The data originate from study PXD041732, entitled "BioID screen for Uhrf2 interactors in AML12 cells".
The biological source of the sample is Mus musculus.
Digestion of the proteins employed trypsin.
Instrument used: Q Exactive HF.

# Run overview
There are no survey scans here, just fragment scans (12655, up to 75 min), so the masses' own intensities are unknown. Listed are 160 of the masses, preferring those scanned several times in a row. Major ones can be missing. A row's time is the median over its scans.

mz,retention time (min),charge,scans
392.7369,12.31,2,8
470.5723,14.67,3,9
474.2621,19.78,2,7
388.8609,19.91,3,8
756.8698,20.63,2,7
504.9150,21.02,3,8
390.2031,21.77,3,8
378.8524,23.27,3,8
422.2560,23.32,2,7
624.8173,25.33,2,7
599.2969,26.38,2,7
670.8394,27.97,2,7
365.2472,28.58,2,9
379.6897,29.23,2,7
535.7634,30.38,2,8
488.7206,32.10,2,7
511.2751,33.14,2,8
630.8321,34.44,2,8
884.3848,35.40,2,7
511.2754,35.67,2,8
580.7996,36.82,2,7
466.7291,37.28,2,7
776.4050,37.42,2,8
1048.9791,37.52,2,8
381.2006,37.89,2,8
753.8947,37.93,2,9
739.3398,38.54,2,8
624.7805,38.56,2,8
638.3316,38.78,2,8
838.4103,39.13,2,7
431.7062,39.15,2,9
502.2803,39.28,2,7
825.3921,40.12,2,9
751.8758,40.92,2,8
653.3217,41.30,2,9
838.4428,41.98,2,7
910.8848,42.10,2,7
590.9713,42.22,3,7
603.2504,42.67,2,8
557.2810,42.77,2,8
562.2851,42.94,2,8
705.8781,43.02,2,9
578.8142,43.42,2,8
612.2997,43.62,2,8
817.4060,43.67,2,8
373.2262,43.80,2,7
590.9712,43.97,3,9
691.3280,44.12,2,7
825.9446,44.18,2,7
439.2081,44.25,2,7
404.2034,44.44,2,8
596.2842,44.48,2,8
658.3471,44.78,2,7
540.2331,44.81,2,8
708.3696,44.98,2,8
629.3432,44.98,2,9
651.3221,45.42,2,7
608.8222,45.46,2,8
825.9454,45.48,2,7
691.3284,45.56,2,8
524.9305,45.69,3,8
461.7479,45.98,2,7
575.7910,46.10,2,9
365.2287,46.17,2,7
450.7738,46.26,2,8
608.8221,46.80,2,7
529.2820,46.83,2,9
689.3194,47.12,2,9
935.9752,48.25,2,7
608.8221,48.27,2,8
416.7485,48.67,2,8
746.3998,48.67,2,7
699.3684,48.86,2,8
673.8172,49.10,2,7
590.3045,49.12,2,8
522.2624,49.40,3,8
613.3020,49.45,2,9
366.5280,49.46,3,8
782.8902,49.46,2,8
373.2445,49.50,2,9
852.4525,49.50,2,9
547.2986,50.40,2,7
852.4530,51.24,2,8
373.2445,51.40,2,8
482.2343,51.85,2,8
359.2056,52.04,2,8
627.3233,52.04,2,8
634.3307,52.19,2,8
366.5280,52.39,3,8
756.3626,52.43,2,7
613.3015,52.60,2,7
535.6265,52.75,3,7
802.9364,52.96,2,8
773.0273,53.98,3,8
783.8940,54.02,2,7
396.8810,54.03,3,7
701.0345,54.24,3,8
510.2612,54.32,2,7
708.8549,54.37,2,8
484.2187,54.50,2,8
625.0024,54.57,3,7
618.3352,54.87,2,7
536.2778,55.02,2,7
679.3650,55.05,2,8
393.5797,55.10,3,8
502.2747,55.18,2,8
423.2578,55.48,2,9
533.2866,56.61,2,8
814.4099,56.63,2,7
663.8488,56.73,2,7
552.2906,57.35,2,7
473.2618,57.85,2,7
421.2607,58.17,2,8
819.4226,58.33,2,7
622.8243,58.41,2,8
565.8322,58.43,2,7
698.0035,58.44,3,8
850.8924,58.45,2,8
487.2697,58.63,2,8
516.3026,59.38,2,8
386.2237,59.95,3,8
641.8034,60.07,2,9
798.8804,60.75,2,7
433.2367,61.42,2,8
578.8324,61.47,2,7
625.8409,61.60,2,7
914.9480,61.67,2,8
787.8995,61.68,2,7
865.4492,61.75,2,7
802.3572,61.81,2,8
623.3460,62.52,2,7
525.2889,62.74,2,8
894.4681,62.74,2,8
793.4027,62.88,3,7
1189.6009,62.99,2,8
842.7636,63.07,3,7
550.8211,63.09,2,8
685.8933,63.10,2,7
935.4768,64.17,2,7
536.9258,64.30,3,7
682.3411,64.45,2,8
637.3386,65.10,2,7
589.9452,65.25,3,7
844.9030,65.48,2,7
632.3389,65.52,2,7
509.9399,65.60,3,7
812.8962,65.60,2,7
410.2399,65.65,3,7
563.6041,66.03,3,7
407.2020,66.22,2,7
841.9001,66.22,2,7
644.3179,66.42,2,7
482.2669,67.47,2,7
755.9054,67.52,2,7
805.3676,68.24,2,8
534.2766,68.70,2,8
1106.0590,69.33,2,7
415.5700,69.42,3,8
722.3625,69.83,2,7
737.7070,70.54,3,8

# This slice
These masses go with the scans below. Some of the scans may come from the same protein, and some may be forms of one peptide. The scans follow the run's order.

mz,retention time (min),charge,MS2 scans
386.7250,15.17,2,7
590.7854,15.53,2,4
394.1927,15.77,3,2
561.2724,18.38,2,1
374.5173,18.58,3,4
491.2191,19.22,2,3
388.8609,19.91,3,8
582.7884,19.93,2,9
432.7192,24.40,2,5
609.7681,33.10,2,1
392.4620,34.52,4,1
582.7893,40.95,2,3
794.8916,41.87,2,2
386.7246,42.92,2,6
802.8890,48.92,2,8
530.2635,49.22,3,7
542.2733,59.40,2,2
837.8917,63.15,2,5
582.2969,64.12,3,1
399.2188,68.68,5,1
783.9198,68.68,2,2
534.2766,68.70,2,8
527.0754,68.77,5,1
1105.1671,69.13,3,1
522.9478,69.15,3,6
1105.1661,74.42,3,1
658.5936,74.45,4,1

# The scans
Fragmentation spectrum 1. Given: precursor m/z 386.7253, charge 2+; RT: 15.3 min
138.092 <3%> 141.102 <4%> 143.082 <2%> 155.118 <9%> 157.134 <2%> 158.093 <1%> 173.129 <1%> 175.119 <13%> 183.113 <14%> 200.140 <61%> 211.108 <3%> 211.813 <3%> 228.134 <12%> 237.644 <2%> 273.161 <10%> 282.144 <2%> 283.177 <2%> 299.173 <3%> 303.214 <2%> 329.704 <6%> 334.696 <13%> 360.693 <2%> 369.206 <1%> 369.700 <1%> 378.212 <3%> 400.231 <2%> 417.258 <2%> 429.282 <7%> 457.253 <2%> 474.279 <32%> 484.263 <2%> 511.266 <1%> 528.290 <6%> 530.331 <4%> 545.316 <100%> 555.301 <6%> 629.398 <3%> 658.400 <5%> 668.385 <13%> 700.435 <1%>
Interpretation: NLAGNKR, confident, 99%
Assignments: y5 (545.316) | a2 (200.140) | y4 (474.279) | y1 (175.119) | b2 (228.134) | y5^2 (273.161) | y6^2 (329.704) | y5-NH3 (528.290) | y6 (658.400) | b2-NH3 (211.108) | p-NH3^2 (378.212) | b3 (299.173) | b3-NH3 (282.144) | y4^2 (237.644) | y4-NH3 (457.253) | y2 (303.214) | y3 (417.258) | y3-NH3 (400.231) | y1-NH3 (158.093)

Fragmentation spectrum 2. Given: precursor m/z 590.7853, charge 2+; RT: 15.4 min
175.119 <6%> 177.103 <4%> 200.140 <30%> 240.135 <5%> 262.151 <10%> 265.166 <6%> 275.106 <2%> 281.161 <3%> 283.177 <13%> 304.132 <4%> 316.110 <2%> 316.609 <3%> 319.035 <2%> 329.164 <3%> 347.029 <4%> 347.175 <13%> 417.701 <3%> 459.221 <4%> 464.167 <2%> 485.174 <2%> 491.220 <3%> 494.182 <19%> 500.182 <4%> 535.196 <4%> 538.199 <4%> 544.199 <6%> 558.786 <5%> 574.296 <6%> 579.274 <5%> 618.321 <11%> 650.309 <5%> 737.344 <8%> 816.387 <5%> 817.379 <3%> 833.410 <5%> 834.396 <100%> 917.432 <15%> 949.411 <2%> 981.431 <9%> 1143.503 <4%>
Interpretation: AKM(ox)PSASTESR, confident, 99%
Assignments: y8 (834.396) | b2 (200.140) | y9-CH4SO (917.432) | b3-CH4SO (283.177) | b3 (347.175) | y2 (262.151) | y9 (981.431) | y7 (737.344) | y1 (175.119) | y5 (579.274) | y6 (650.309) | p-CH4SO^2 (558.786) | y8-H2O (816.387) | y9-CH4SO^2 (459.221) | y9^2 (491.220) | b3-H2O (329.164) | y8^2 (417.701)

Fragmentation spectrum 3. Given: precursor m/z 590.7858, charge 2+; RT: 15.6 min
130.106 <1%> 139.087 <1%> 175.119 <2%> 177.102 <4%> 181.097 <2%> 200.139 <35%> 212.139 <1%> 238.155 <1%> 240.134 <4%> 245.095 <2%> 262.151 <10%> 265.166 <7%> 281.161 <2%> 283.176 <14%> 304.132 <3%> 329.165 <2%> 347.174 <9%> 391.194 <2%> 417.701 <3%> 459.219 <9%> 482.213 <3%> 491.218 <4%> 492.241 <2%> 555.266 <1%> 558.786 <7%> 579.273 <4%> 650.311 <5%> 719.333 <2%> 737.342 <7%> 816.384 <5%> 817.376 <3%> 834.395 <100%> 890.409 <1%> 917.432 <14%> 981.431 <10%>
Same precursor as scan 2 and at about the same time. Recurring here: that scan's y2, y5, y6, y7, y8, y8^2, y9 and y9^2.
Interpretation: AKM(ox)PSASTESR, confident, 99%
Assignments: y8 (834.395) | b2 (200.139) | y9-CH4SO (917.432) | b3-CH4SO (283.176) | y9 (981.431) | y2 (262.151) | b3 (347.174) | y9-CH4SO^2 (459.219) | y7 (737.342) | p-CH4SO^2 (558.786) | y6 (650.311) | y8-H2O (816.384) | y5 (579.273) | y9^2 (491.218) | y9-H2O^2 (482.213) | y8^2 (417.701) | y8-NH3 (817.376) | b3-H2O (329.165) | y1 (175.119) | y4 (492.241) | int(M(ox)P) (245.095) | y3 (391.194) | y7-H2O (719.333) | y10^2 (555.266)

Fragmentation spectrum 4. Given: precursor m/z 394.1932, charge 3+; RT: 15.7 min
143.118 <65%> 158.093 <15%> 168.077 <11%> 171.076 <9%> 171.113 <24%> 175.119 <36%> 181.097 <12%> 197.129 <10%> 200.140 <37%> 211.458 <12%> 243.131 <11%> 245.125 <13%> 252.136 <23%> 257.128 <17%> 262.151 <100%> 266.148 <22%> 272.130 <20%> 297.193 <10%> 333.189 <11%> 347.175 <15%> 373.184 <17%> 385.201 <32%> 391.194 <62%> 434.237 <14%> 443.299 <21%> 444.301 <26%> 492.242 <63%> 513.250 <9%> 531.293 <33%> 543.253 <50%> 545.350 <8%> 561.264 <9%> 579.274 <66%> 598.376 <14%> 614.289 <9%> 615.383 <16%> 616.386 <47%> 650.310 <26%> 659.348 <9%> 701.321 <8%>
Same neutral mass as scan 3, at another charge and at about the same time. Shared peaks include that scan's b2, b3, y1, y2, y3, y4, y5 and y6.
Interpretation: AKM(ox)PSASTESR, confident, 99%
Assignments: y2 (262.151) | y5 (579.274) | y4 (492.242) | y3 (391.194) | b2 (200.140) | y1 (175.119) | y6 (650.310) | y3-H2O (373.184) | b5-H2O^2 (257.128) | y1-NH3 (158.093) | b3 (347.175) | y2-NH3 (245.125) | y5-H2O (561.264) | b5-H2O (513.250)

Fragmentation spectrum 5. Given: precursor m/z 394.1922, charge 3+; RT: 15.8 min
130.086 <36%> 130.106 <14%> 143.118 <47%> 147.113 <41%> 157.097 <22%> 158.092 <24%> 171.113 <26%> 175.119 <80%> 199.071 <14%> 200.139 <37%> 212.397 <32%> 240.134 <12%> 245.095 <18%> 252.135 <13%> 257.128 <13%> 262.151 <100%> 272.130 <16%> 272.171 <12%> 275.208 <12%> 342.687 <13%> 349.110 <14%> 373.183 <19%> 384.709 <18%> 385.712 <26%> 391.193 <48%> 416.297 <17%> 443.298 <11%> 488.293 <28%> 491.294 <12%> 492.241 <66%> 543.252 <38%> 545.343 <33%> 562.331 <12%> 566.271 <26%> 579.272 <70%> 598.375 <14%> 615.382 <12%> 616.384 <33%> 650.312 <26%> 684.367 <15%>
The same neutral mass as scan 2, in a different charge state and at about the same time. The peaks in common include scan 2's b2, y1, y2, y5 and y6.
Interpretation: AKM(ox)PSASTESR, confident, 98%
Assignments: y2 (262.151) | y1 (175.119) | y5 (579.272) | y4 (492.241) | y3 (391.193) | b2 (200.139) | y6 (650.312) | y1-NH3 (158.092) | y3-H2O (373.183) | int(M(ox)P) (245.095) | b5-H2O^2 (257.128)

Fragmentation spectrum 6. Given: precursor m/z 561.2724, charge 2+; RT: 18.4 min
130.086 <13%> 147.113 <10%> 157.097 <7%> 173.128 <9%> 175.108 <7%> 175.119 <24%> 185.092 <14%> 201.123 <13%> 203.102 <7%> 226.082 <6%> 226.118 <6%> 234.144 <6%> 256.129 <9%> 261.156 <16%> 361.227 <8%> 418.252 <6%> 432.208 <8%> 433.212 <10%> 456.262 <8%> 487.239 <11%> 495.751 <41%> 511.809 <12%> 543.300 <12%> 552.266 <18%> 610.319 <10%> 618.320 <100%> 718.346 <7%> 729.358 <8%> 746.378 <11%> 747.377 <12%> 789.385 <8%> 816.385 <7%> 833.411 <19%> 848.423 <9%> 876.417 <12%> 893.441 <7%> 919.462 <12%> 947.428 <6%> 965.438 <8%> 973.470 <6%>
Interpretation: MPSASTESRR, probable, 90%
Assignments: y9^2 (495.751) | y1 (175.119) | p-H2O^2 (552.266) | y8-NH3 (876.417) | y9-NH3^2 (487.239) | int(PSA) (256.129) | y7-NH3 (789.385) | y8 (893.441) | y6-NH3 (718.346) | y3 (418.252) | y9-NH3 (973.470) | b9 (947.428)

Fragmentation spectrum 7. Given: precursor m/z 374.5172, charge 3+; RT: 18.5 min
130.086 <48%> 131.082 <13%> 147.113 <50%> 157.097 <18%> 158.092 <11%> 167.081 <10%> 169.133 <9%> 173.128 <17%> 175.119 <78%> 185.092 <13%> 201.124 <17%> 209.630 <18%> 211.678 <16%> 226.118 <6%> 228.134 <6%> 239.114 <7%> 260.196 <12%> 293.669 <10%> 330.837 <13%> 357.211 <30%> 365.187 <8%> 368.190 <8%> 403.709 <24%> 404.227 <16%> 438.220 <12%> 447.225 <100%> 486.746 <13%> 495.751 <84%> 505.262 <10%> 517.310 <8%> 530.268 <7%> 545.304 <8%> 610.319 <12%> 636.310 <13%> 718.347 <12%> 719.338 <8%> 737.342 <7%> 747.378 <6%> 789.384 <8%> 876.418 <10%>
Interpretation: MPSASTESRR, confident, 99%
Assignments: y8^2 (447.225) | y9^2 (495.751) | y1 (175.119) | y7^2 (403.709) | int(PS-CO) (157.097) | y3^2 (209.630) | y9-H2O^2 (486.746) | y9^3 (330.837) | int(PS) (185.092) | y8-H2O^2 (438.220) | y6-NH3 (718.347) | y1-NH3 (158.092) | y8-NH3 (876.418) | int(PS-H2O) (167.081) | y7-NH3 (789.384) | y6^2 (368.190) | y4-NH3 (530.268)

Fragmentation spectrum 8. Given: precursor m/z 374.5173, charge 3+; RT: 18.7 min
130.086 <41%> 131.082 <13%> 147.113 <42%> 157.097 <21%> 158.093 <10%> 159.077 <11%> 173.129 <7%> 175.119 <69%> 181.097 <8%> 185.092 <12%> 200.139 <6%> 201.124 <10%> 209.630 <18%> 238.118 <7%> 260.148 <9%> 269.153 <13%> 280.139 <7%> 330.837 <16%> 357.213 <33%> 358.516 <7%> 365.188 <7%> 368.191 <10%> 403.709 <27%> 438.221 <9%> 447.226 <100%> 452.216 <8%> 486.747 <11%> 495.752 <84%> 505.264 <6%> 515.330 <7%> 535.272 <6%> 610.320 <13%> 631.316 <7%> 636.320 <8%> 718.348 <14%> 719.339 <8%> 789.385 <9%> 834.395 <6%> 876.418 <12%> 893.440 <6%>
Same neutral mass as scan 6, in a different charge state and at about the same time. Recurring here: scan 6's y1, y8 and y9^2.
Interpretation: MPSASTESRR, confident, 99%
Assignments: y8^2 (447.226) | y9^2 (495.752) | y1 (175.119) | y7^2 (403.709) | int(PS-CO) (157.097) | y3^2 (209.630) | y9^3 (330.837) | y6-NH3 (718.348) | int(SA-CO) (131.082) | int(PS) (185.092) | y8-NH3 (876.418) | int(SA) (159.077) | y9-H2O^2 (486.747) | y1-NH3 (158.093) | y6^2 (368.191) | y7-NH3 (789.385) | y8-H2O^2 (438.221) | y5-NH3 (631.316) | y8 (893.440)

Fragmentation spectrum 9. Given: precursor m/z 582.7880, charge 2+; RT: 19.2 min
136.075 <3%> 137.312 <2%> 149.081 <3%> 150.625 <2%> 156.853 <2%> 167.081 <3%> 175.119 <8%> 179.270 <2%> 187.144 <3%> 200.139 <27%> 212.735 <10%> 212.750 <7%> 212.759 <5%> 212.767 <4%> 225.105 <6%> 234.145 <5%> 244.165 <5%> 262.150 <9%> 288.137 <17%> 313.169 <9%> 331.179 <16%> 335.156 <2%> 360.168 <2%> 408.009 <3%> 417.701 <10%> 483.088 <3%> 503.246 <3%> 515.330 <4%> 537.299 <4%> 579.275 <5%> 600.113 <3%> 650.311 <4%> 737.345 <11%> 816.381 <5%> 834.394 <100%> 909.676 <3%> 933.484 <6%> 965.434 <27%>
Against scan 5, this peptide measures about 15.99 Da lighter. The peaks in common include scan 5's b2, y1, y2, y5 and y6.
Interpretation: AKMPSASTESR, confident, 99%
Assignments: y8 (834.394) | y9 (965.434) | b2 (200.139) | b3 (331.179) | y7 (737.345) | y8^2 (417.701) | b3-H2O (313.169) | y2 (262.150) | y1 (175.119) | y8-H2O (816.381) | y5 (579.275) | y6 (650.311) | y7-H2O^2 (360.168)

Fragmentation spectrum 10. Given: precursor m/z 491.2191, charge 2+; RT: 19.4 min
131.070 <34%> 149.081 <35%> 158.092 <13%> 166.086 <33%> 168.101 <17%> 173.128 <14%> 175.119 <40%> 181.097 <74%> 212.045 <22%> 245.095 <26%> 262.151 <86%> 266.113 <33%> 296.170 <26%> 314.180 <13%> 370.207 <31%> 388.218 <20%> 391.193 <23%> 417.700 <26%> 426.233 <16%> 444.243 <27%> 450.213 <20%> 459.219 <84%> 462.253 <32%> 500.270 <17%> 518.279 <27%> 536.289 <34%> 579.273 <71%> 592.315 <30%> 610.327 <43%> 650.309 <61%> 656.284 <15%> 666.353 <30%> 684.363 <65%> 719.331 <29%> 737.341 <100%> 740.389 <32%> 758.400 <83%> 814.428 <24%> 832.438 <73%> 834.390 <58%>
Relative to scan 5, this peptide measures about 199.13 Da lighter. The peaks in common include that scan's y1, y2, y3, y5 and y6.
Interpretation: M(ox)PSASTESR, confident, 99%
Assignments: y7 (737.341) | y2 (262.151) | p-CH4SO^2 (459.219) | b2-CH4SO (181.097) | y5 (579.273) | y6 (650.309) | y8 (834.390) | y1 (175.119) | y7-H2O (719.331) | b2 (245.095) | y8^2 (417.700) | y3 (391.193) | b7-CH4SO (656.284) | y1-NH3 (158.092)

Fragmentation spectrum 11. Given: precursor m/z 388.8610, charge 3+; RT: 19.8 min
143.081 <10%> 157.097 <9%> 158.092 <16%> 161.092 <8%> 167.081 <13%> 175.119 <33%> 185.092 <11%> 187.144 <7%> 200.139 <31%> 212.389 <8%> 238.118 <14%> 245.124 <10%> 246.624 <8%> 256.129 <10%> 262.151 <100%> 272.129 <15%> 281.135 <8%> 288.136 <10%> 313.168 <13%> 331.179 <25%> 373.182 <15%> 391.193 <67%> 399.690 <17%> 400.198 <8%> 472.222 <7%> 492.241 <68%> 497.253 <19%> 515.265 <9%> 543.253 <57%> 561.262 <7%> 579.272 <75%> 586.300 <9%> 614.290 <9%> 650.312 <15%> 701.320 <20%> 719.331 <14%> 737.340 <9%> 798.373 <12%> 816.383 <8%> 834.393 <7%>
Same neutral mass as scan 9, at another charge. Shared peaks include scan 9's b2, b3, y1, y2, y5, y6, y7 and y8.
Interpretation: AKMPSASTESR, confident, 99%
Assignments: y2 (262.151) | y5 (579.272) | y4 (492.241) | y3 (391.193) | y1 (175.119) | b2 (200.139) | b3 (331.179) | b5-H2O (497.253) | y1-NH3 (158.092) | y3-H2O (373.182) | y6 (650.312) | int(PSA-H2O) (238.118) | y7-H2O (719.331) | b3-H2O (313.168) | int(PS-H2O) (167.081) | int(PS) (185.092) | y2-NH3 (245.124) | int(PSA) (256.129) | b6 (586.300) | y7 (737.340) | b5 (515.265) | int(PS-CO) (157.097) | y8-H2O (816.383) | y5-H2O^2 (281.135) | y4^2 (246.624) | y5-H2O (561.262) | y8 (834.393)

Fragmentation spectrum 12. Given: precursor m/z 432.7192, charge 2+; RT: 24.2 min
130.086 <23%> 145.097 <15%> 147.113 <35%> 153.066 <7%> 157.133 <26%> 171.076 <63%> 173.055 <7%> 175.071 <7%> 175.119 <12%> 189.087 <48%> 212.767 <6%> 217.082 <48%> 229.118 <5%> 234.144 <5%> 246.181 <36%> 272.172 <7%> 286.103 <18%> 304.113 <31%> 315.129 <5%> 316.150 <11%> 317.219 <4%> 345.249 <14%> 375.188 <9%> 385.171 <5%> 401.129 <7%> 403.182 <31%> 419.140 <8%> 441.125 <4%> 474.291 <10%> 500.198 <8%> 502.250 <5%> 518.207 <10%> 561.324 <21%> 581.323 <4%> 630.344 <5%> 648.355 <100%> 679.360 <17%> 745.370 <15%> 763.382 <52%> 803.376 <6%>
Interpretation: TDSSEVVK, confident, 99%
Assignments: y6 (648.355) | y7 (763.382) | a2 (189.087) | b2 (217.082) | y2 (246.181) | y1 (147.113) | int(SSEV) (403.182) | b3 (304.113) | y1-NH3 (130.086) | y5 (561.324) | b3-H2O (286.103) | y7-H2O (745.370) | y3 (345.249) | int(SEV) (316.150) | y4 (474.291) | int(DSSE) (419.140) | int(SS) (175.071) | y6-H2O (630.344) | int(EV) (229.118)

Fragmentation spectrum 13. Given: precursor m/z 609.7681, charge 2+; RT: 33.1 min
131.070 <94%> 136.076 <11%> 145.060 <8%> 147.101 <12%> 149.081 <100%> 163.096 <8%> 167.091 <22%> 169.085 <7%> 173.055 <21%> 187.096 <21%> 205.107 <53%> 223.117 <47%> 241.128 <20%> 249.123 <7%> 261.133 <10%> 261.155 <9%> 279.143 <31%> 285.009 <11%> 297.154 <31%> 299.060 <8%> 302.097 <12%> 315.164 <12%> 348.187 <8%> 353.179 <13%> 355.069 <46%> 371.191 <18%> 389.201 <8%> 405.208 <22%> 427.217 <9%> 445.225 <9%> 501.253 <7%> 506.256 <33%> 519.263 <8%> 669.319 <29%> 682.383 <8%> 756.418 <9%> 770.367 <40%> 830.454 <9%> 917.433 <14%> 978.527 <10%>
Interpretation: GDEFTYTGSGGK, confident, 99%
Assignments: y8 (770.367) | y6 (506.256) | y7 (669.319) | y5 (405.208) | b2 (173.055) | y9 (917.433) | b3 (302.097) | imm Y (136.076) | y3 (261.155) | a2 (145.060) | y4 (348.187)

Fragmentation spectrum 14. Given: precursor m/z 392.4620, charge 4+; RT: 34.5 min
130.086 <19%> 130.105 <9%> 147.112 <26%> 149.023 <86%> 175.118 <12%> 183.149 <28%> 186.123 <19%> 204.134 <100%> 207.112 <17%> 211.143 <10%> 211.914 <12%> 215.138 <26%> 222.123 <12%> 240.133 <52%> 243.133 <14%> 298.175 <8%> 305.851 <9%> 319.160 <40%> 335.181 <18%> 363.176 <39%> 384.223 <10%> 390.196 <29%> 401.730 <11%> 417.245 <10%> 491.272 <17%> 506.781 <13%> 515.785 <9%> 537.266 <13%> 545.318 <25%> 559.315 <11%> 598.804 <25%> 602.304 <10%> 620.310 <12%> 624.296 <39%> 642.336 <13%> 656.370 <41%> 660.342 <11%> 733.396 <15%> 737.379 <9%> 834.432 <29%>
Interpretation: IEKPGAHPISFADGK, confident, 99%
Assignments: y2 (204.134) | y3 (319.160) | y6 (624.296) | int(PGAH) (363.176) | y8 (834.432) | y4 (390.196) | int(PI-CO) (183.149) | y1 (147.112) | a2 (215.138) | y12^2 (598.804) | y2-H2O (186.123) | y1-NH3 (130.086) | b7 (733.396) | b2 (243.133) | y5 (537.266) | b10-H2O^2 (506.781) | int(PI) (211.143) | b10^2 (515.785) | y7 (737.379) | int(PIS) (298.175)

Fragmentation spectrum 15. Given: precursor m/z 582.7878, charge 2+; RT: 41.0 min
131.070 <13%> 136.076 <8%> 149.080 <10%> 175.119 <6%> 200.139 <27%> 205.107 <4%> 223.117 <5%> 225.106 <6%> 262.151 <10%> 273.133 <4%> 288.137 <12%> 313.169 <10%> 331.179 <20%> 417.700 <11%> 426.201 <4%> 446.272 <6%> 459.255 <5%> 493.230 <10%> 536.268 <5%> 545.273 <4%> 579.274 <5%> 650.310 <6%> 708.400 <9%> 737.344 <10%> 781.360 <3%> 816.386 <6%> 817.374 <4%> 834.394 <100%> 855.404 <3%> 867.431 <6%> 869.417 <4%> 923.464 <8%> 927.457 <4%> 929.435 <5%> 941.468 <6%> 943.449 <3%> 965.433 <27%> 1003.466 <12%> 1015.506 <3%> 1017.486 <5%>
Same neutral mass as scan 11, in a different charge state, but 21 min later. The peaks in common include that scan's b2, b3, y1, y2, y5, y6, y7 and y8.
Interpretation: AKMPSASTESR, confident, 99%
Assignments: y8 (834.394) | y9 (965.433) | b2 (200.139) | b3 (331.179) | y8^2 (417.700) | y2 (262.151) | b3-H2O (313.169) | y7 (737.344) | y1 (175.119) | y6 (650.310) | y8-H2O (816.386) | y5 (579.274) | y8-NH3 (817.374)

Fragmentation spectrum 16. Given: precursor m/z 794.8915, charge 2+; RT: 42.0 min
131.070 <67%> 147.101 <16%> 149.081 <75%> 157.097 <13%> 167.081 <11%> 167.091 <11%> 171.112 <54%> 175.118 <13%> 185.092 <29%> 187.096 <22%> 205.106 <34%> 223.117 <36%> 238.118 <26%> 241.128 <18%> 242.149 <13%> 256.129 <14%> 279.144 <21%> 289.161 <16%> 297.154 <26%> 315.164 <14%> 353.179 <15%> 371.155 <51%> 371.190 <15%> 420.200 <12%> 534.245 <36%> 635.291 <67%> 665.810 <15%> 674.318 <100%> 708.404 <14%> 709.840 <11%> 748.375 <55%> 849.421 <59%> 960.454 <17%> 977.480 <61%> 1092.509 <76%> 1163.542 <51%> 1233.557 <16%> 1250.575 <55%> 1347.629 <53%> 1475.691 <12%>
Interpretation: IGAPSADQTLTNMNR, confident, 99%
Assignments: y12^2 (674.318) | y9 (1092.509) | y5 (635.291) | y8 (977.480) | y7 (849.421) | y11 (1250.575) | y6 (748.375) | b2 (171.112) | y12 (1347.629) | int(PSAD) (371.155) | y10 (1163.542) | y4 (534.245) | int(PS) (185.092) | int(APS-H2O) (238.118) | y8-NH3 (960.454) | y11-NH3 (1233.557) | y2 (289.161) | y12-NH3^2 (665.810) | int(APS) (256.129) | int(PS-CO) (157.097) | y1 (175.118) | b3 (242.149) | y14 (1475.691) | y3 (420.200) | int(PS-H2O) (167.081) | y13^2 (709.840)

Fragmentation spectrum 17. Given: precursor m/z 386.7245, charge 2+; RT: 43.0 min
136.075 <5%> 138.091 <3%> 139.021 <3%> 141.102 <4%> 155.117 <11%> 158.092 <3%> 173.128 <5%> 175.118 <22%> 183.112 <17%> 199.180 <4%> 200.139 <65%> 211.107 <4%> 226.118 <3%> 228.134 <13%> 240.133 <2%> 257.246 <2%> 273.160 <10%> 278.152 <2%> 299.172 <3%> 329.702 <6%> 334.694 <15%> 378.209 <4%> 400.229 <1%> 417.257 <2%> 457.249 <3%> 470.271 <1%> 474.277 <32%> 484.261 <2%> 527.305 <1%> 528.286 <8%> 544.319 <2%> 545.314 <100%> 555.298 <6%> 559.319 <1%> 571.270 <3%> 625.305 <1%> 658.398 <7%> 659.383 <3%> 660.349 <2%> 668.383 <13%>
Same precursor as scan 1, but 28 min later. The peaks in common include that scan's b3, y1, y3, y4, y5, y5^2, y6 and y6^2.
Interpretation: NLAGNKR, confident, 99%
Assignments: y5 (545.314) | a2 (200.139) | y4 (474.277) | y1 (175.118) | b2 (228.134) | y5^2 (273.160) | y5-NH3 (528.286) | y6 (658.398) | y6^2 (329.702) | p-NH3^2 (378.209) | b2-NH3 (211.107) | y4-NH3 (457.249) | b3 (299.172) | y1-NH3 (158.092) | y3 (417.257) | y3-NH3 (400.229)

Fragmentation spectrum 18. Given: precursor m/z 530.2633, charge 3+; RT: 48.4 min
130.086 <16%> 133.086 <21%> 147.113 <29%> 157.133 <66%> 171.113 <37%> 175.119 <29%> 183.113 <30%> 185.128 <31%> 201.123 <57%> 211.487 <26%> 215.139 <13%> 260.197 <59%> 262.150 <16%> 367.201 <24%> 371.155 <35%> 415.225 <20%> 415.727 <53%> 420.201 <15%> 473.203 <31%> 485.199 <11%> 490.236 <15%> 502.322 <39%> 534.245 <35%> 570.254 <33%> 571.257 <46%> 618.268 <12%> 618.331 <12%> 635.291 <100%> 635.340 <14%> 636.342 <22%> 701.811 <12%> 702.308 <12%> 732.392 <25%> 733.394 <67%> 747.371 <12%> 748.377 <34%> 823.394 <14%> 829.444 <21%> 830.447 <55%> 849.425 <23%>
Same neutral mass as scan 16, at another charge, but 6 min later. The peaks in common include that scan's b2, y1, y3, y4, y5, y6 and y7.
Interpretation: IGAPSADQTLTNMNR, confident, 99%
Assignments: y5 (635.291) | b2 (171.113) | y4 (534.245) | int(PSAD) (371.155) | y6 (748.377) | y1 (175.119) | y7 (849.425) | y3 (420.201) | b9-H2O (823.394) | y5-NH3 (618.268)

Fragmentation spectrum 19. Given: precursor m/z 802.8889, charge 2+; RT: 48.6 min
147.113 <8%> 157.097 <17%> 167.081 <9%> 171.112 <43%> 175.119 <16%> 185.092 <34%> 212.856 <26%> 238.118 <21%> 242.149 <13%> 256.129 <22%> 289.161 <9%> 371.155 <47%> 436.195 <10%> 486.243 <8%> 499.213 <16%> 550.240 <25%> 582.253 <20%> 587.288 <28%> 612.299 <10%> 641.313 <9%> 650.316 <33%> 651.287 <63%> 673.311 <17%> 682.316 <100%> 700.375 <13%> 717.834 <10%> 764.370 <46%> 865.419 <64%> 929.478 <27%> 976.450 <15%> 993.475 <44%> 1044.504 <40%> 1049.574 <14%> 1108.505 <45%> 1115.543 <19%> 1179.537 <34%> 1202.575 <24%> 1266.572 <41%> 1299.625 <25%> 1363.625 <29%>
Against scan 16, this peptide measures about 15.99 Da heavier. Recurring here: that scan's b2, b3, y1 and y2. Shifted by that mass: that scan's y3 to 436.195, y4 to 550.240, y5 to 651.287, y6 to 764.370, y7 to 865.419.
Interpretation: IGAPSADQTLTNM(ox)NR, confident, 99%
Assignments: y12^2 (682.316) | y7 (865.419) | y5 (651.287) | int(PSAD) (371.155) | y6 (764.370) | y9 (1108.505) | y8 (993.475) | b2 (171.112) | y11 (1266.572) | y9-CH4SO (1044.504) | int(PS) (185.092) | y10 (1179.537) | y12-CH4SO^2 (650.316) | y12 (1363.625) | y5-CH4SO (587.288) | y8-CH4SO (929.478) | y12-CH4SO (1299.625) | y4 (550.240) | y11-CH4SO (1202.575) | int(APS) (256.129) | int(APS-H2O) (238.118) | y10-CH4SO (1115.543) | y12-H2O^2 (673.311) | int(PS-CO) (157.097) | y1 (175.119) | int(PSADQ) (499.213) | y8-NH3 (976.450) | b3 (242.149) | y6-CH4SO (700.375) | y13^2 (717.834) | y3 (436.195) | b7 (612.299) | int(PS-H2O) (167.081) | y2 (289.161) | y4-CH4SO (486.243)

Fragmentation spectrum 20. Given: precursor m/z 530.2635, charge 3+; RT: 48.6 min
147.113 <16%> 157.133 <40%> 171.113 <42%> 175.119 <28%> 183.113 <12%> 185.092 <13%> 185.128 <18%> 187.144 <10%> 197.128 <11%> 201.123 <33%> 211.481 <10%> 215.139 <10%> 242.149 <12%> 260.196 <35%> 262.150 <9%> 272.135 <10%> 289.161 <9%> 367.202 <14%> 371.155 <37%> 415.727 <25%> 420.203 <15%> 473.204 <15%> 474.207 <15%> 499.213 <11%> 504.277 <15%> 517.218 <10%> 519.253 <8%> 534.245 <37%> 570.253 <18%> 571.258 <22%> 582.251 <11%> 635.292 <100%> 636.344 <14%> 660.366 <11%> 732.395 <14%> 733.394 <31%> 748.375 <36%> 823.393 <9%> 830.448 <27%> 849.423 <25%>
The same neutral mass as scan 16, at another charge, but 7 min later. Recurring here: that scan's b3, y1, y2, y3, y4, y5, y6 and y7.
Interpretation: IGAPSADQTLTNMNR, confident, 99%
Assignments: y5 (635.292) | b2 (171.113) | y4 (534.245) | int(PSAD) (371.155) | y6 (748.375) | y1 (175.119) | y7 (849.423) | y3 (420.203) | b3 (242.149) | int(PSADQ) (499.213) | y4-NH3 (517.218) | y2-NH3 (272.135) | b9-H2O (823.393) | y2 (289.161)

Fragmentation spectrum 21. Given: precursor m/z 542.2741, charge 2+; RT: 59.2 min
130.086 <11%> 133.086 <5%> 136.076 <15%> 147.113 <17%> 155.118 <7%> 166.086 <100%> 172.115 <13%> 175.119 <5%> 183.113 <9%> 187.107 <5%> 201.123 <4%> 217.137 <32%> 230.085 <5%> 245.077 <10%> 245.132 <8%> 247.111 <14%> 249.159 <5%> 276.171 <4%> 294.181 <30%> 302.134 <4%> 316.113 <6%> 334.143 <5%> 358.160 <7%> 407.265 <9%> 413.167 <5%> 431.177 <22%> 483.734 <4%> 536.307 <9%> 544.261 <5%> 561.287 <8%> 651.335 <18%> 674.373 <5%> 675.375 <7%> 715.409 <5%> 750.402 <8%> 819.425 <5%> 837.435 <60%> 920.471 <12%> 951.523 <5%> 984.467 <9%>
Interpretation: VM(ox)SVDEIFK, confident, 99%
Assignments: y7 (837.435) | y2 (294.181) | int(SVDE) (431.177) | y5 (651.335) | y1 (147.113) | b2 (247.111) | y8-CH4SO (920.471) | y1-NH3 (130.086) | y4 (536.307) | y3 (407.265) | b2-CH4SO (183.113) | y8 (984.467) | y6 (750.402) | int(DEI) (358.160) | y7-H2O (819.425) | b3 (334.143) | y2-H2O (276.171) | int(SVD) (302.134) | y8-H2O^2 (483.734)

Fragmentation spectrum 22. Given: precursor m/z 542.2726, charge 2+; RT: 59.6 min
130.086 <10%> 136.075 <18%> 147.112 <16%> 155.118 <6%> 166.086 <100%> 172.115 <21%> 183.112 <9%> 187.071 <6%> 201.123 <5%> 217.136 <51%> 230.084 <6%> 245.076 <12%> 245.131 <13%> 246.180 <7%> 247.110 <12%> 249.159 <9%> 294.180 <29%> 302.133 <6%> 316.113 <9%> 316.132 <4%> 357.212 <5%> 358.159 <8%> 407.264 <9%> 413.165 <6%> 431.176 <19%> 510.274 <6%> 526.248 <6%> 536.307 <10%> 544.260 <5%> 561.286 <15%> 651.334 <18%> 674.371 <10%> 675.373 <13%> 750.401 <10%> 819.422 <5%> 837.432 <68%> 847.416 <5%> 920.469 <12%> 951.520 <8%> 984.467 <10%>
The same precursor as scan 21 and at about the same time. The peaks in common include scan 21's y1, y2, y3, y4, y5, y6, y7 and y8.
Interpretation: VM(ox)SVDEIFK, confident, 99%
Assignments: y7 (837.432) | y2 (294.180) | int(SVDE) (431.176) | y5 (651.334) | y1 (147.112) | y8-CH4SO (920.469) | b2 (247.110) | y6 (750.401) | y8 (984.467) | y1-NH3 (130.086) | y4 (536.307) | y3 (407.264) | b2-CH4SO (183.112) | int(DEI) (358.159) | int(SVD) (302.133) | p-CH4SO^2 (510.274) | y7-H2O (819.422) | b3-H2O (316.132)

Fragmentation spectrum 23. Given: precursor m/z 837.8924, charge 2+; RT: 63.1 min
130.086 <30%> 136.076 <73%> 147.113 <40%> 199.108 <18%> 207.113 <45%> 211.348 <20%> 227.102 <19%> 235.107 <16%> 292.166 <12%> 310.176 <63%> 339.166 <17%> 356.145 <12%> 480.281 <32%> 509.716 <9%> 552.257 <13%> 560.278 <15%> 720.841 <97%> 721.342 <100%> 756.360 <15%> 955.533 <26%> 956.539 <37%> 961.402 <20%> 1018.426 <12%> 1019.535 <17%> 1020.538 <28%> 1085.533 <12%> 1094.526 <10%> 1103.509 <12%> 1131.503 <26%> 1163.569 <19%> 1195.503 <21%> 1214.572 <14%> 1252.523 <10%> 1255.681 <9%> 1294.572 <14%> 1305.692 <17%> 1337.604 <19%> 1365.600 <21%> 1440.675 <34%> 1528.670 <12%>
Interpretation: YAPEEGNRYDGIYK, confident, 99%
Assignments: y12^2 iso1 (721.342) | y12^2 (720.841) | imm Y (136.076) | y2 (310.176) | a2 (207.113) | y1 (147.113) | y12 (1440.675) | y4 (480.281) | y1-NH3 (130.086) | b10 (1195.503) | b12 (1365.600) | a12 (1337.604) | int(PE) (227.102) | int(PE-CO) (199.108) | b2 (235.107) | y13^2 (756.360) | y10 (1214.572) | y9 (1085.533) | b13 (1528.670) | y2-H2O (292.166) | int(PEE) (356.145) | b11 (1252.523)

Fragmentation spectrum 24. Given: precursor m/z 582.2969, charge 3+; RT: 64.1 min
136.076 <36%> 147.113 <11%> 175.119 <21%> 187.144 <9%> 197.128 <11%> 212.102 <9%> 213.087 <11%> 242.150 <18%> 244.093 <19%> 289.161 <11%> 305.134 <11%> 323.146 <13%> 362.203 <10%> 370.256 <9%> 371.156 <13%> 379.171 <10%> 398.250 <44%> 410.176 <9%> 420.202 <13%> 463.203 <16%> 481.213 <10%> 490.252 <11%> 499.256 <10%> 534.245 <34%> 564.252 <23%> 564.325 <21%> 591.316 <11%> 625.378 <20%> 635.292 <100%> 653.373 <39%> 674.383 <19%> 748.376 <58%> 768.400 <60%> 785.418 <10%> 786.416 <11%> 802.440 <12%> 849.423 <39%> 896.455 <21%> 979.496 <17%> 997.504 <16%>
Compared with scan 20, the neutral mass is about 156.10 Da heavier. Recurring here: that scan's y1, y2, y3, y4, y5, y6 and y7. Shifted by that mass: scan 20's b3 to 398.250 (b4 here).
Interpretation: RIGAPSADQTLTNMNR, confident, 99%
Assignments: y5 (635.292) | b8 (768.400) | y6 (748.376) | b4 (398.250) | y7 (849.423) | b7 (653.373) | y4 (534.245) | y1 (175.119) | b9 (896.455) | b6-H2O (564.325) | a7 (625.378) | int(DQ) (244.093) | int(IGA) (242.150) | b10-H2O (979.496) | b10 (997.504) | int(PSAD) (371.156) | y3 (420.202) | y2 (289.161) | b10-H2O^2 (490.252) | b10^2 (499.256) | a4 (370.256)

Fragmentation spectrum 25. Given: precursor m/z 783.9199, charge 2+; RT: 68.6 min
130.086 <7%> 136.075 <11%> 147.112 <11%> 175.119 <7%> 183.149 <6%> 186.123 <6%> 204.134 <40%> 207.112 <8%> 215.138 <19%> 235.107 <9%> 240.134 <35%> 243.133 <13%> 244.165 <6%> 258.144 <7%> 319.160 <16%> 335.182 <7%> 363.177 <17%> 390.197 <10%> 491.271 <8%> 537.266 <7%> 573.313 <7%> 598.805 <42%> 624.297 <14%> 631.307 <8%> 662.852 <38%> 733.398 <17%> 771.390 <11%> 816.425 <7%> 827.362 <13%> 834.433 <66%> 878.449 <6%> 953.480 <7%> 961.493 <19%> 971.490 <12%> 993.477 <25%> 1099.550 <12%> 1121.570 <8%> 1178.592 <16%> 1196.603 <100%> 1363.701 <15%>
Same neutral mass as scan 14, in a different charge state, but 34 min later. Recurring here: scan 14's y1, y2, y3, y4, y5, y6, y8 and y12^2.
Interpretation: IEKPGAHPISFADGK, confident, 99%
Assignments: y12 (1196.603) | y8 (834.433) | y12^2 (598.805) | y2 (204.134) | y13^2 (662.852) | int(EK-H2O) (240.134) | a2 (215.138) | b7 (733.398) | int(PGAH) (363.177) | y3 (319.160) | y12-H2O (1178.592) | b13 (1363.701) | y6 (624.297) | b2 (243.133) | y9 (971.490) | y11 (1099.550) | y1 (147.112) | y4 (390.197) | int(SF) (235.107) | int(SF-CO) (207.112) | int(PISFAD) (631.307) | y1-NH3 (130.086) | y9-H2O (953.480) | y8-H2O (816.425) | int(PGAHPI) (573.313) | int(EK) (258.144) | y5 (537.266) | y2-H2O (186.123)

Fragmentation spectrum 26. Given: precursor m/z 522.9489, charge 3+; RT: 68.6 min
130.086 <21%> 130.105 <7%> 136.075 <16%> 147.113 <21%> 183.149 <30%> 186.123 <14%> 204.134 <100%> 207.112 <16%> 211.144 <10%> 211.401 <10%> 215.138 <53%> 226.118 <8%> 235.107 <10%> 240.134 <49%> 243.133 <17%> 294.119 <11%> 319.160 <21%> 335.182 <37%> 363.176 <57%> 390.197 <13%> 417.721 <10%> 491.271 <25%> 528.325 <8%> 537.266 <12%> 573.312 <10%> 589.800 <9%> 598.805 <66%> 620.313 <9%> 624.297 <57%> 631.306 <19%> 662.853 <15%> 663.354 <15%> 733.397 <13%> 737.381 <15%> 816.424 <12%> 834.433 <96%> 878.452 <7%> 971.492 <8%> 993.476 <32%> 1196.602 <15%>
The same neutral mass as scan 25, in a different charge state and at about the same time. The peaks in common include scan 25's y4, y5, y6, y8, y9, y12, y12^2 and y13^2.
Interpretation: IEKPGAHPISFADGK, confident, 99%
Assignments: y2 (204.134) | y8 (834.433) | y12^2 (598.805) | int(PGAH) (363.176) | y6 (624.297) | a2 (215.138) | int(PI-CO) (183.149) | y3 (319.160) | y1-NH3 (130.086) | y1 (147.113) | int(PISFAD) (631.306) | b2 (243.133) | int(SF-CO) (207.112) | y7 (737.381) | y13^2 iso1 (663.354) | y12 (1196.602) | y13^2 (662.853) | y2-H2O (186.123) | b7 (733.397) | y4 (390.197) | y8-H2O (816.424) | y5 (537.266) | y8^2 (417.721) | int(SF) (235.107) | int(PI) (211.144) | int(PGAHPI) (573.312) | y12-H2O^2 (589.800) | y9 (971.492) | int(PGA) (226.118)

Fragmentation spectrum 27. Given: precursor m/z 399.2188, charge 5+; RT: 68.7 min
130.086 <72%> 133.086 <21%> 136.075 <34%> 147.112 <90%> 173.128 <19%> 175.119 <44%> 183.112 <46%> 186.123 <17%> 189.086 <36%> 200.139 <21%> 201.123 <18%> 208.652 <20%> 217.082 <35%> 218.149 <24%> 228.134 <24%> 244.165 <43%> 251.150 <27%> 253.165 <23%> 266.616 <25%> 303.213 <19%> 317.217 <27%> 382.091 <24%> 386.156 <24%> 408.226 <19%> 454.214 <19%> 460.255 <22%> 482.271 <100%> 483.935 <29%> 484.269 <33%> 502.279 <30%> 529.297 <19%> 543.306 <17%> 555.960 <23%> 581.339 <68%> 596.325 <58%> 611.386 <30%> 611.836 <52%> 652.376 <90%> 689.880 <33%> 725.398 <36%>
Interpretation: VQVSEAGVHRPHVGGIHGR, probable, 90%
Assignments: y6 (596.325) | y11^2 (611.836) | y1 (175.119) | y14^2 (725.398) | y14^3 iso1 (484.269) | y13^2 (689.880) | y14^3 (483.935) | b2 (228.134) | y16^3 (555.960) | y13^3 (460.255) | a2 (200.139) | y11^3 (408.226) | y10^2 (543.306)

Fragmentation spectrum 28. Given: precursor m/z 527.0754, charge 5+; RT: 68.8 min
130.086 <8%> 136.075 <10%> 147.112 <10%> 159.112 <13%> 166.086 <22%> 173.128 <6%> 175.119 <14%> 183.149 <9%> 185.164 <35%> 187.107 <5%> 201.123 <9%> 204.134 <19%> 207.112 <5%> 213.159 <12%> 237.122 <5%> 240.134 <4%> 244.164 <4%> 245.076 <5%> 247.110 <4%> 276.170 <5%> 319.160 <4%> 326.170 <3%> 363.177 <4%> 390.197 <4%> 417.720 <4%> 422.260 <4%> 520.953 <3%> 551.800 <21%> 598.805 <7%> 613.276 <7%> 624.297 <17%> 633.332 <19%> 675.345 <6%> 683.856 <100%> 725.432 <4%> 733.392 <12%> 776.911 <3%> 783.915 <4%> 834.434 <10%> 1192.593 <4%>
Against scan 25, this peptide measures about 1064.52 Da heavier. Shared peaks include scan 25's y1, y2, y3, y4, y6, y8 and y12^2.
Interpretation: VM(ox)SVDEIFKIEKPGAHPISFADGK, probable, 90%
Assignments: y2 (204.134) | y6 (624.297) | y8 (834.434) | y1 (147.112) | y1-NH3 (130.086) | y12^2 (598.805) | y2-NH3 (187.107) | y8^2 (417.720) | y3 (319.160) | b2 (247.110) | int(PGAH) (363.177) | y4 (390.197) | y15^2 (783.915)

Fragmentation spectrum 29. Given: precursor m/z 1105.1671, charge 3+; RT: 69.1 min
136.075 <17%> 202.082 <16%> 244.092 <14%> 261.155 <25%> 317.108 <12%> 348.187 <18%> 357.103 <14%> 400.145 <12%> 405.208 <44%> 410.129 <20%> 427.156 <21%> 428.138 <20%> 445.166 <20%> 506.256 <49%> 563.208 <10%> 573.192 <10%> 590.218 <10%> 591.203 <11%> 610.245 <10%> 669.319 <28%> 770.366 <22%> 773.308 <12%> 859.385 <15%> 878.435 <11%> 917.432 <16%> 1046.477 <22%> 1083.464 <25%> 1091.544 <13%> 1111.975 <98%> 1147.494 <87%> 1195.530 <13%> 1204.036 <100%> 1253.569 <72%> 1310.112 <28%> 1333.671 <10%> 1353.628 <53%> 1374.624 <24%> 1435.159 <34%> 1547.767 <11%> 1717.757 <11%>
Relative to scan 13, this peptide measures about 2094.96 Da heavier. Shared peaks include that scan's y3, y4, y5, y6, y7, y8 and y9.
Interpretation: SNDGAYSLVLAGGFEDEVDRGDEFTYTGSGGK, confident, 99%
Assignments: y23^2 (1204.036) | y21^2 (1111.975) | y22^2 (1147.494) | y24^2 (1253.569) | y26^2 (1353.628) | y6 (506.256) | y5 (405.208) | y27^2 (1435.159) | y25^2 (1310.112) | y7 (669.319) | y3 (261.155) | y20^2 (1083.464) | y13 (1374.624) | y10 (1046.477) | y8 (770.366) | b5-H2O (427.156) | b5 (445.166) | b5-NH3 (428.138) | y4 (348.187) | imm Y (136.075) | b2 (202.082) | y9 (917.432) | y16^2 (859.385) | int(DGA) (244.092) | b4-NH3 (357.103) | y23-NH3^2 (1195.530) | b11 (1091.544) | b3 (317.108) | y16 (1717.757) | b6-NH3 (591.203) | b6-H2O (590.218)

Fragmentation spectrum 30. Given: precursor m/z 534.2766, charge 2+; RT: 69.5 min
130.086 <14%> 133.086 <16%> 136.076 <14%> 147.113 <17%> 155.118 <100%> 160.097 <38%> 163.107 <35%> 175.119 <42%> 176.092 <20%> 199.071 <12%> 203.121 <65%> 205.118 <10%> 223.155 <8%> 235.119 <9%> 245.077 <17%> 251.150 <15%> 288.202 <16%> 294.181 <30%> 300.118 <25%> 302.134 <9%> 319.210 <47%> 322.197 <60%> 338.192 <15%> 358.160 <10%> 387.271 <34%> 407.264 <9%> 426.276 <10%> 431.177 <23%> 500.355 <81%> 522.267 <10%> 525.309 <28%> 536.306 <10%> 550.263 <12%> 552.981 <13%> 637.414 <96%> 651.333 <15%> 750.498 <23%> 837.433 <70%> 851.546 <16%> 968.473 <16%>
Against scan 22, this peptide measures about 15.99 Da lighter. Recurring here: that scan's y1, y2, y3, y4, y5 and y7. Moved by the same mass: scan 22's y8 to 968.473.
Interpretation: VMSVDEIFK, confident, 99%
Assignments: y7 (837.433) | a2 (203.121) | y2 (294.181) | int(SVDE) (431.177) | y1 (147.113) | y8 (968.473) | y5 (651.333) | y1-NH3 (130.086) | y4 (536.306) | int(DEI) (358.160) | y3 (407.264) | int(SVD) (302.134)

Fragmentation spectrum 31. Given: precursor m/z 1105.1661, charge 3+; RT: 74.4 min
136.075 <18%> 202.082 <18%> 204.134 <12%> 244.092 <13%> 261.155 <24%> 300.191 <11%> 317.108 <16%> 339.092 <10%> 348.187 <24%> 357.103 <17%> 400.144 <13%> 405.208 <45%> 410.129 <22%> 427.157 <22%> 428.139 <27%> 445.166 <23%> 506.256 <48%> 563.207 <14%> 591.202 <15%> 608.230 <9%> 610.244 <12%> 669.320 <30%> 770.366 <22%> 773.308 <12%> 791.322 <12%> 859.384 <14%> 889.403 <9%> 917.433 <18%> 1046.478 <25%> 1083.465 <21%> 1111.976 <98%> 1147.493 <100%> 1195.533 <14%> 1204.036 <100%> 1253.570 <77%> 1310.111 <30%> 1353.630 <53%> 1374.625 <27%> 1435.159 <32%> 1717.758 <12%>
The same precursor as scan 29, but 5 min later. The peaks in common include that scan's y20^2, y21^2, y22^2, y23^2, y24^2, y25^2, y26^2 and y27^2.
Interpretation: SNDGAYSLVLAGGFEDEVDRGDEFTYTGSGGK, confident, 99%
Assignments: y22^2 (1147.493) | y23^2 (1204.036) | y21^2 (1111.976) | y24^2 (1253.570) | y26^2 (1353.630) | y6 (506.256) | y5 (405.208) | y27^2 (1435.159) | y25^2 (1310.111) | y7 (669.320) | y13 (1374.625) | b5-NH3 (428.139) | y10 (1046.478) | y4 (348.187) | y3 (261.155) | b5 (445.166) | y8 (770.366) | b5-H2O (427.157) | y20^2 (1083.465) | imm Y (136.075) | y9 (917.433) | b2 (202.082) | b4-NH3 (357.103) | b3 (317.108) | b6-NH3 (591.202) | y16^2 (859.384) | int(DGA) (244.092) | y16 (1717.758) | y2 (204.134) | b8-NH3 (791.322) | int(SLV) (300.191) | b9-H2O (889.403) | b6 (608.230)

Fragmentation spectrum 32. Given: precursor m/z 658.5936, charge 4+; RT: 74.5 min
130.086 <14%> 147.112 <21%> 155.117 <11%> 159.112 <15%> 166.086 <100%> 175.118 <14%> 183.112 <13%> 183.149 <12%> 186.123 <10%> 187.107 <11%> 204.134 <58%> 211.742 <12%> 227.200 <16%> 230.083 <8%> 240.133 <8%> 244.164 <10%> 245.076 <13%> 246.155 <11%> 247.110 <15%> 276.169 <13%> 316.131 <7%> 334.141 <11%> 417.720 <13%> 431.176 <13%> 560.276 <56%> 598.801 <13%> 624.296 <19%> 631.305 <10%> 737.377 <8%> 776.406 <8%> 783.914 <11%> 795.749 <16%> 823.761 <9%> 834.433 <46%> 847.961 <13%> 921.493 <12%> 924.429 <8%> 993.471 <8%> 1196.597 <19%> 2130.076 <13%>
Same neutral mass as scan 28, in a different charge state, but 6 min later. Shared peaks include that scan's b2, y1, y2, y6, y8, y8^2, y12^2 and y15^2.
Interpretation: VM(ox)SVDEIFKIEKPGAHPISFADGK, probable, 90%
Assignments: y2 (204.134) | y8 (834.433) | y1 (147.112) | y6 (624.296) | y12 (1196.597) | y22^3 (795.749) | b2 (247.110) | y1-NH3 (130.086) | y12^2 (598.801) | y8^2 (417.720) | y16^2 (847.961) | int(DE) (245.076) | int(FK) (276.169) | b2-CH4SO (183.112) | int(SVDE) (431.176) | y17^2 (921.493) | y2-NH3 (187.107) | b3 (334.141) | y15^2 (783.914) | y2-H2O (186.123) | int(PISFAD) (631.305) | y7 (737.377) | b3-H2O (316.131)

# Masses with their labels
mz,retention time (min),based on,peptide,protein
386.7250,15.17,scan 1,NLAGNKR,Uhrf2
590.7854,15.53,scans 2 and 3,AKM(ox)PSASTESR,Uhrf2
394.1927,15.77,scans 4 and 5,AKM(ox)PSASTESR,Uhrf2
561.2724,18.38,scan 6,MPSASTESRR,Uhrf2
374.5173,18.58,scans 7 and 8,MPSASTESRR,Uhrf2
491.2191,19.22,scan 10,M(ox)PSASTESR,Uhrf2
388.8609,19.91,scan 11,AKMPSASTESR,Uhrf2
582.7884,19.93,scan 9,AKMPSASTESR,Uhrf2
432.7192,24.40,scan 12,TDSSEVVK,Uhrf2
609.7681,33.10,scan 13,GDEFTYTGSGGK,Uhrf2
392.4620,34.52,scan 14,IEKPGAHPISFADGK,Uhrf2
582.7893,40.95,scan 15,AKMPSASTESR,Uhrf2
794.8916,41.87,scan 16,IGAPSADQTLTNMNR,Uhrf2
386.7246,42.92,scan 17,NLAGNKR,Uhrf2
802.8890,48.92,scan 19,IGAPSADQTLTNM(ox)NR,Uhrf2
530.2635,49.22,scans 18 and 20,IGAPSADQTLTNMNR,Uhrf2
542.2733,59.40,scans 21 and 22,VM(ox)SVDEIFK,Uhrf2
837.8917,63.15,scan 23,YAPEEGNRYDGIYK,Uhrf2
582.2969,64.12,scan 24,RIGAPSADQTLTNMNR,Uhrf2
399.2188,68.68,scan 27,VQVSEAGVHRPHVGGIHGR,Uhrf2
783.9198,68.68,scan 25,IEKPGAHPISFADGK,Uhrf2
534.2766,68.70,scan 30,VMSVDEIFK,Uhrf2
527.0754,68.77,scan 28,VM(ox)SVDEIFKIEKPGAHPISFADGK,Uhrf2
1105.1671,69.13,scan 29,SNDGAYSLVLAGGFEDEVDRGDEFTYTGSGGK,Uhrf2
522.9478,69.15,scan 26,IEKPGAHPISFADGK,Uhrf2
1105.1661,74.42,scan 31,SNDGAYSLVLAGGFEDEVDRGDEFTYTGSGGK,Uhrf2
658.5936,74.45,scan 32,VM(ox)SVDEIFKIEKPGAHPISFADGK,Uhrf2

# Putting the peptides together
- Scans 1, 2, 3, 4, 5, 6, 7, 8, 9, 10, 11, 12, 13, 14, 15, 16, 17, 18, 19, 20, 21, 22, 23, 24, 25, 26, 27, 28, 29, 30, 31 and 32: 14 peptides of E3 ubiquitin-protein ligase UHRF2 (Uhrf2, Q7TMI3). These scans cover residues 300-323, 395-402, 414-425, 464-536 and 577-590 of its 803 residues.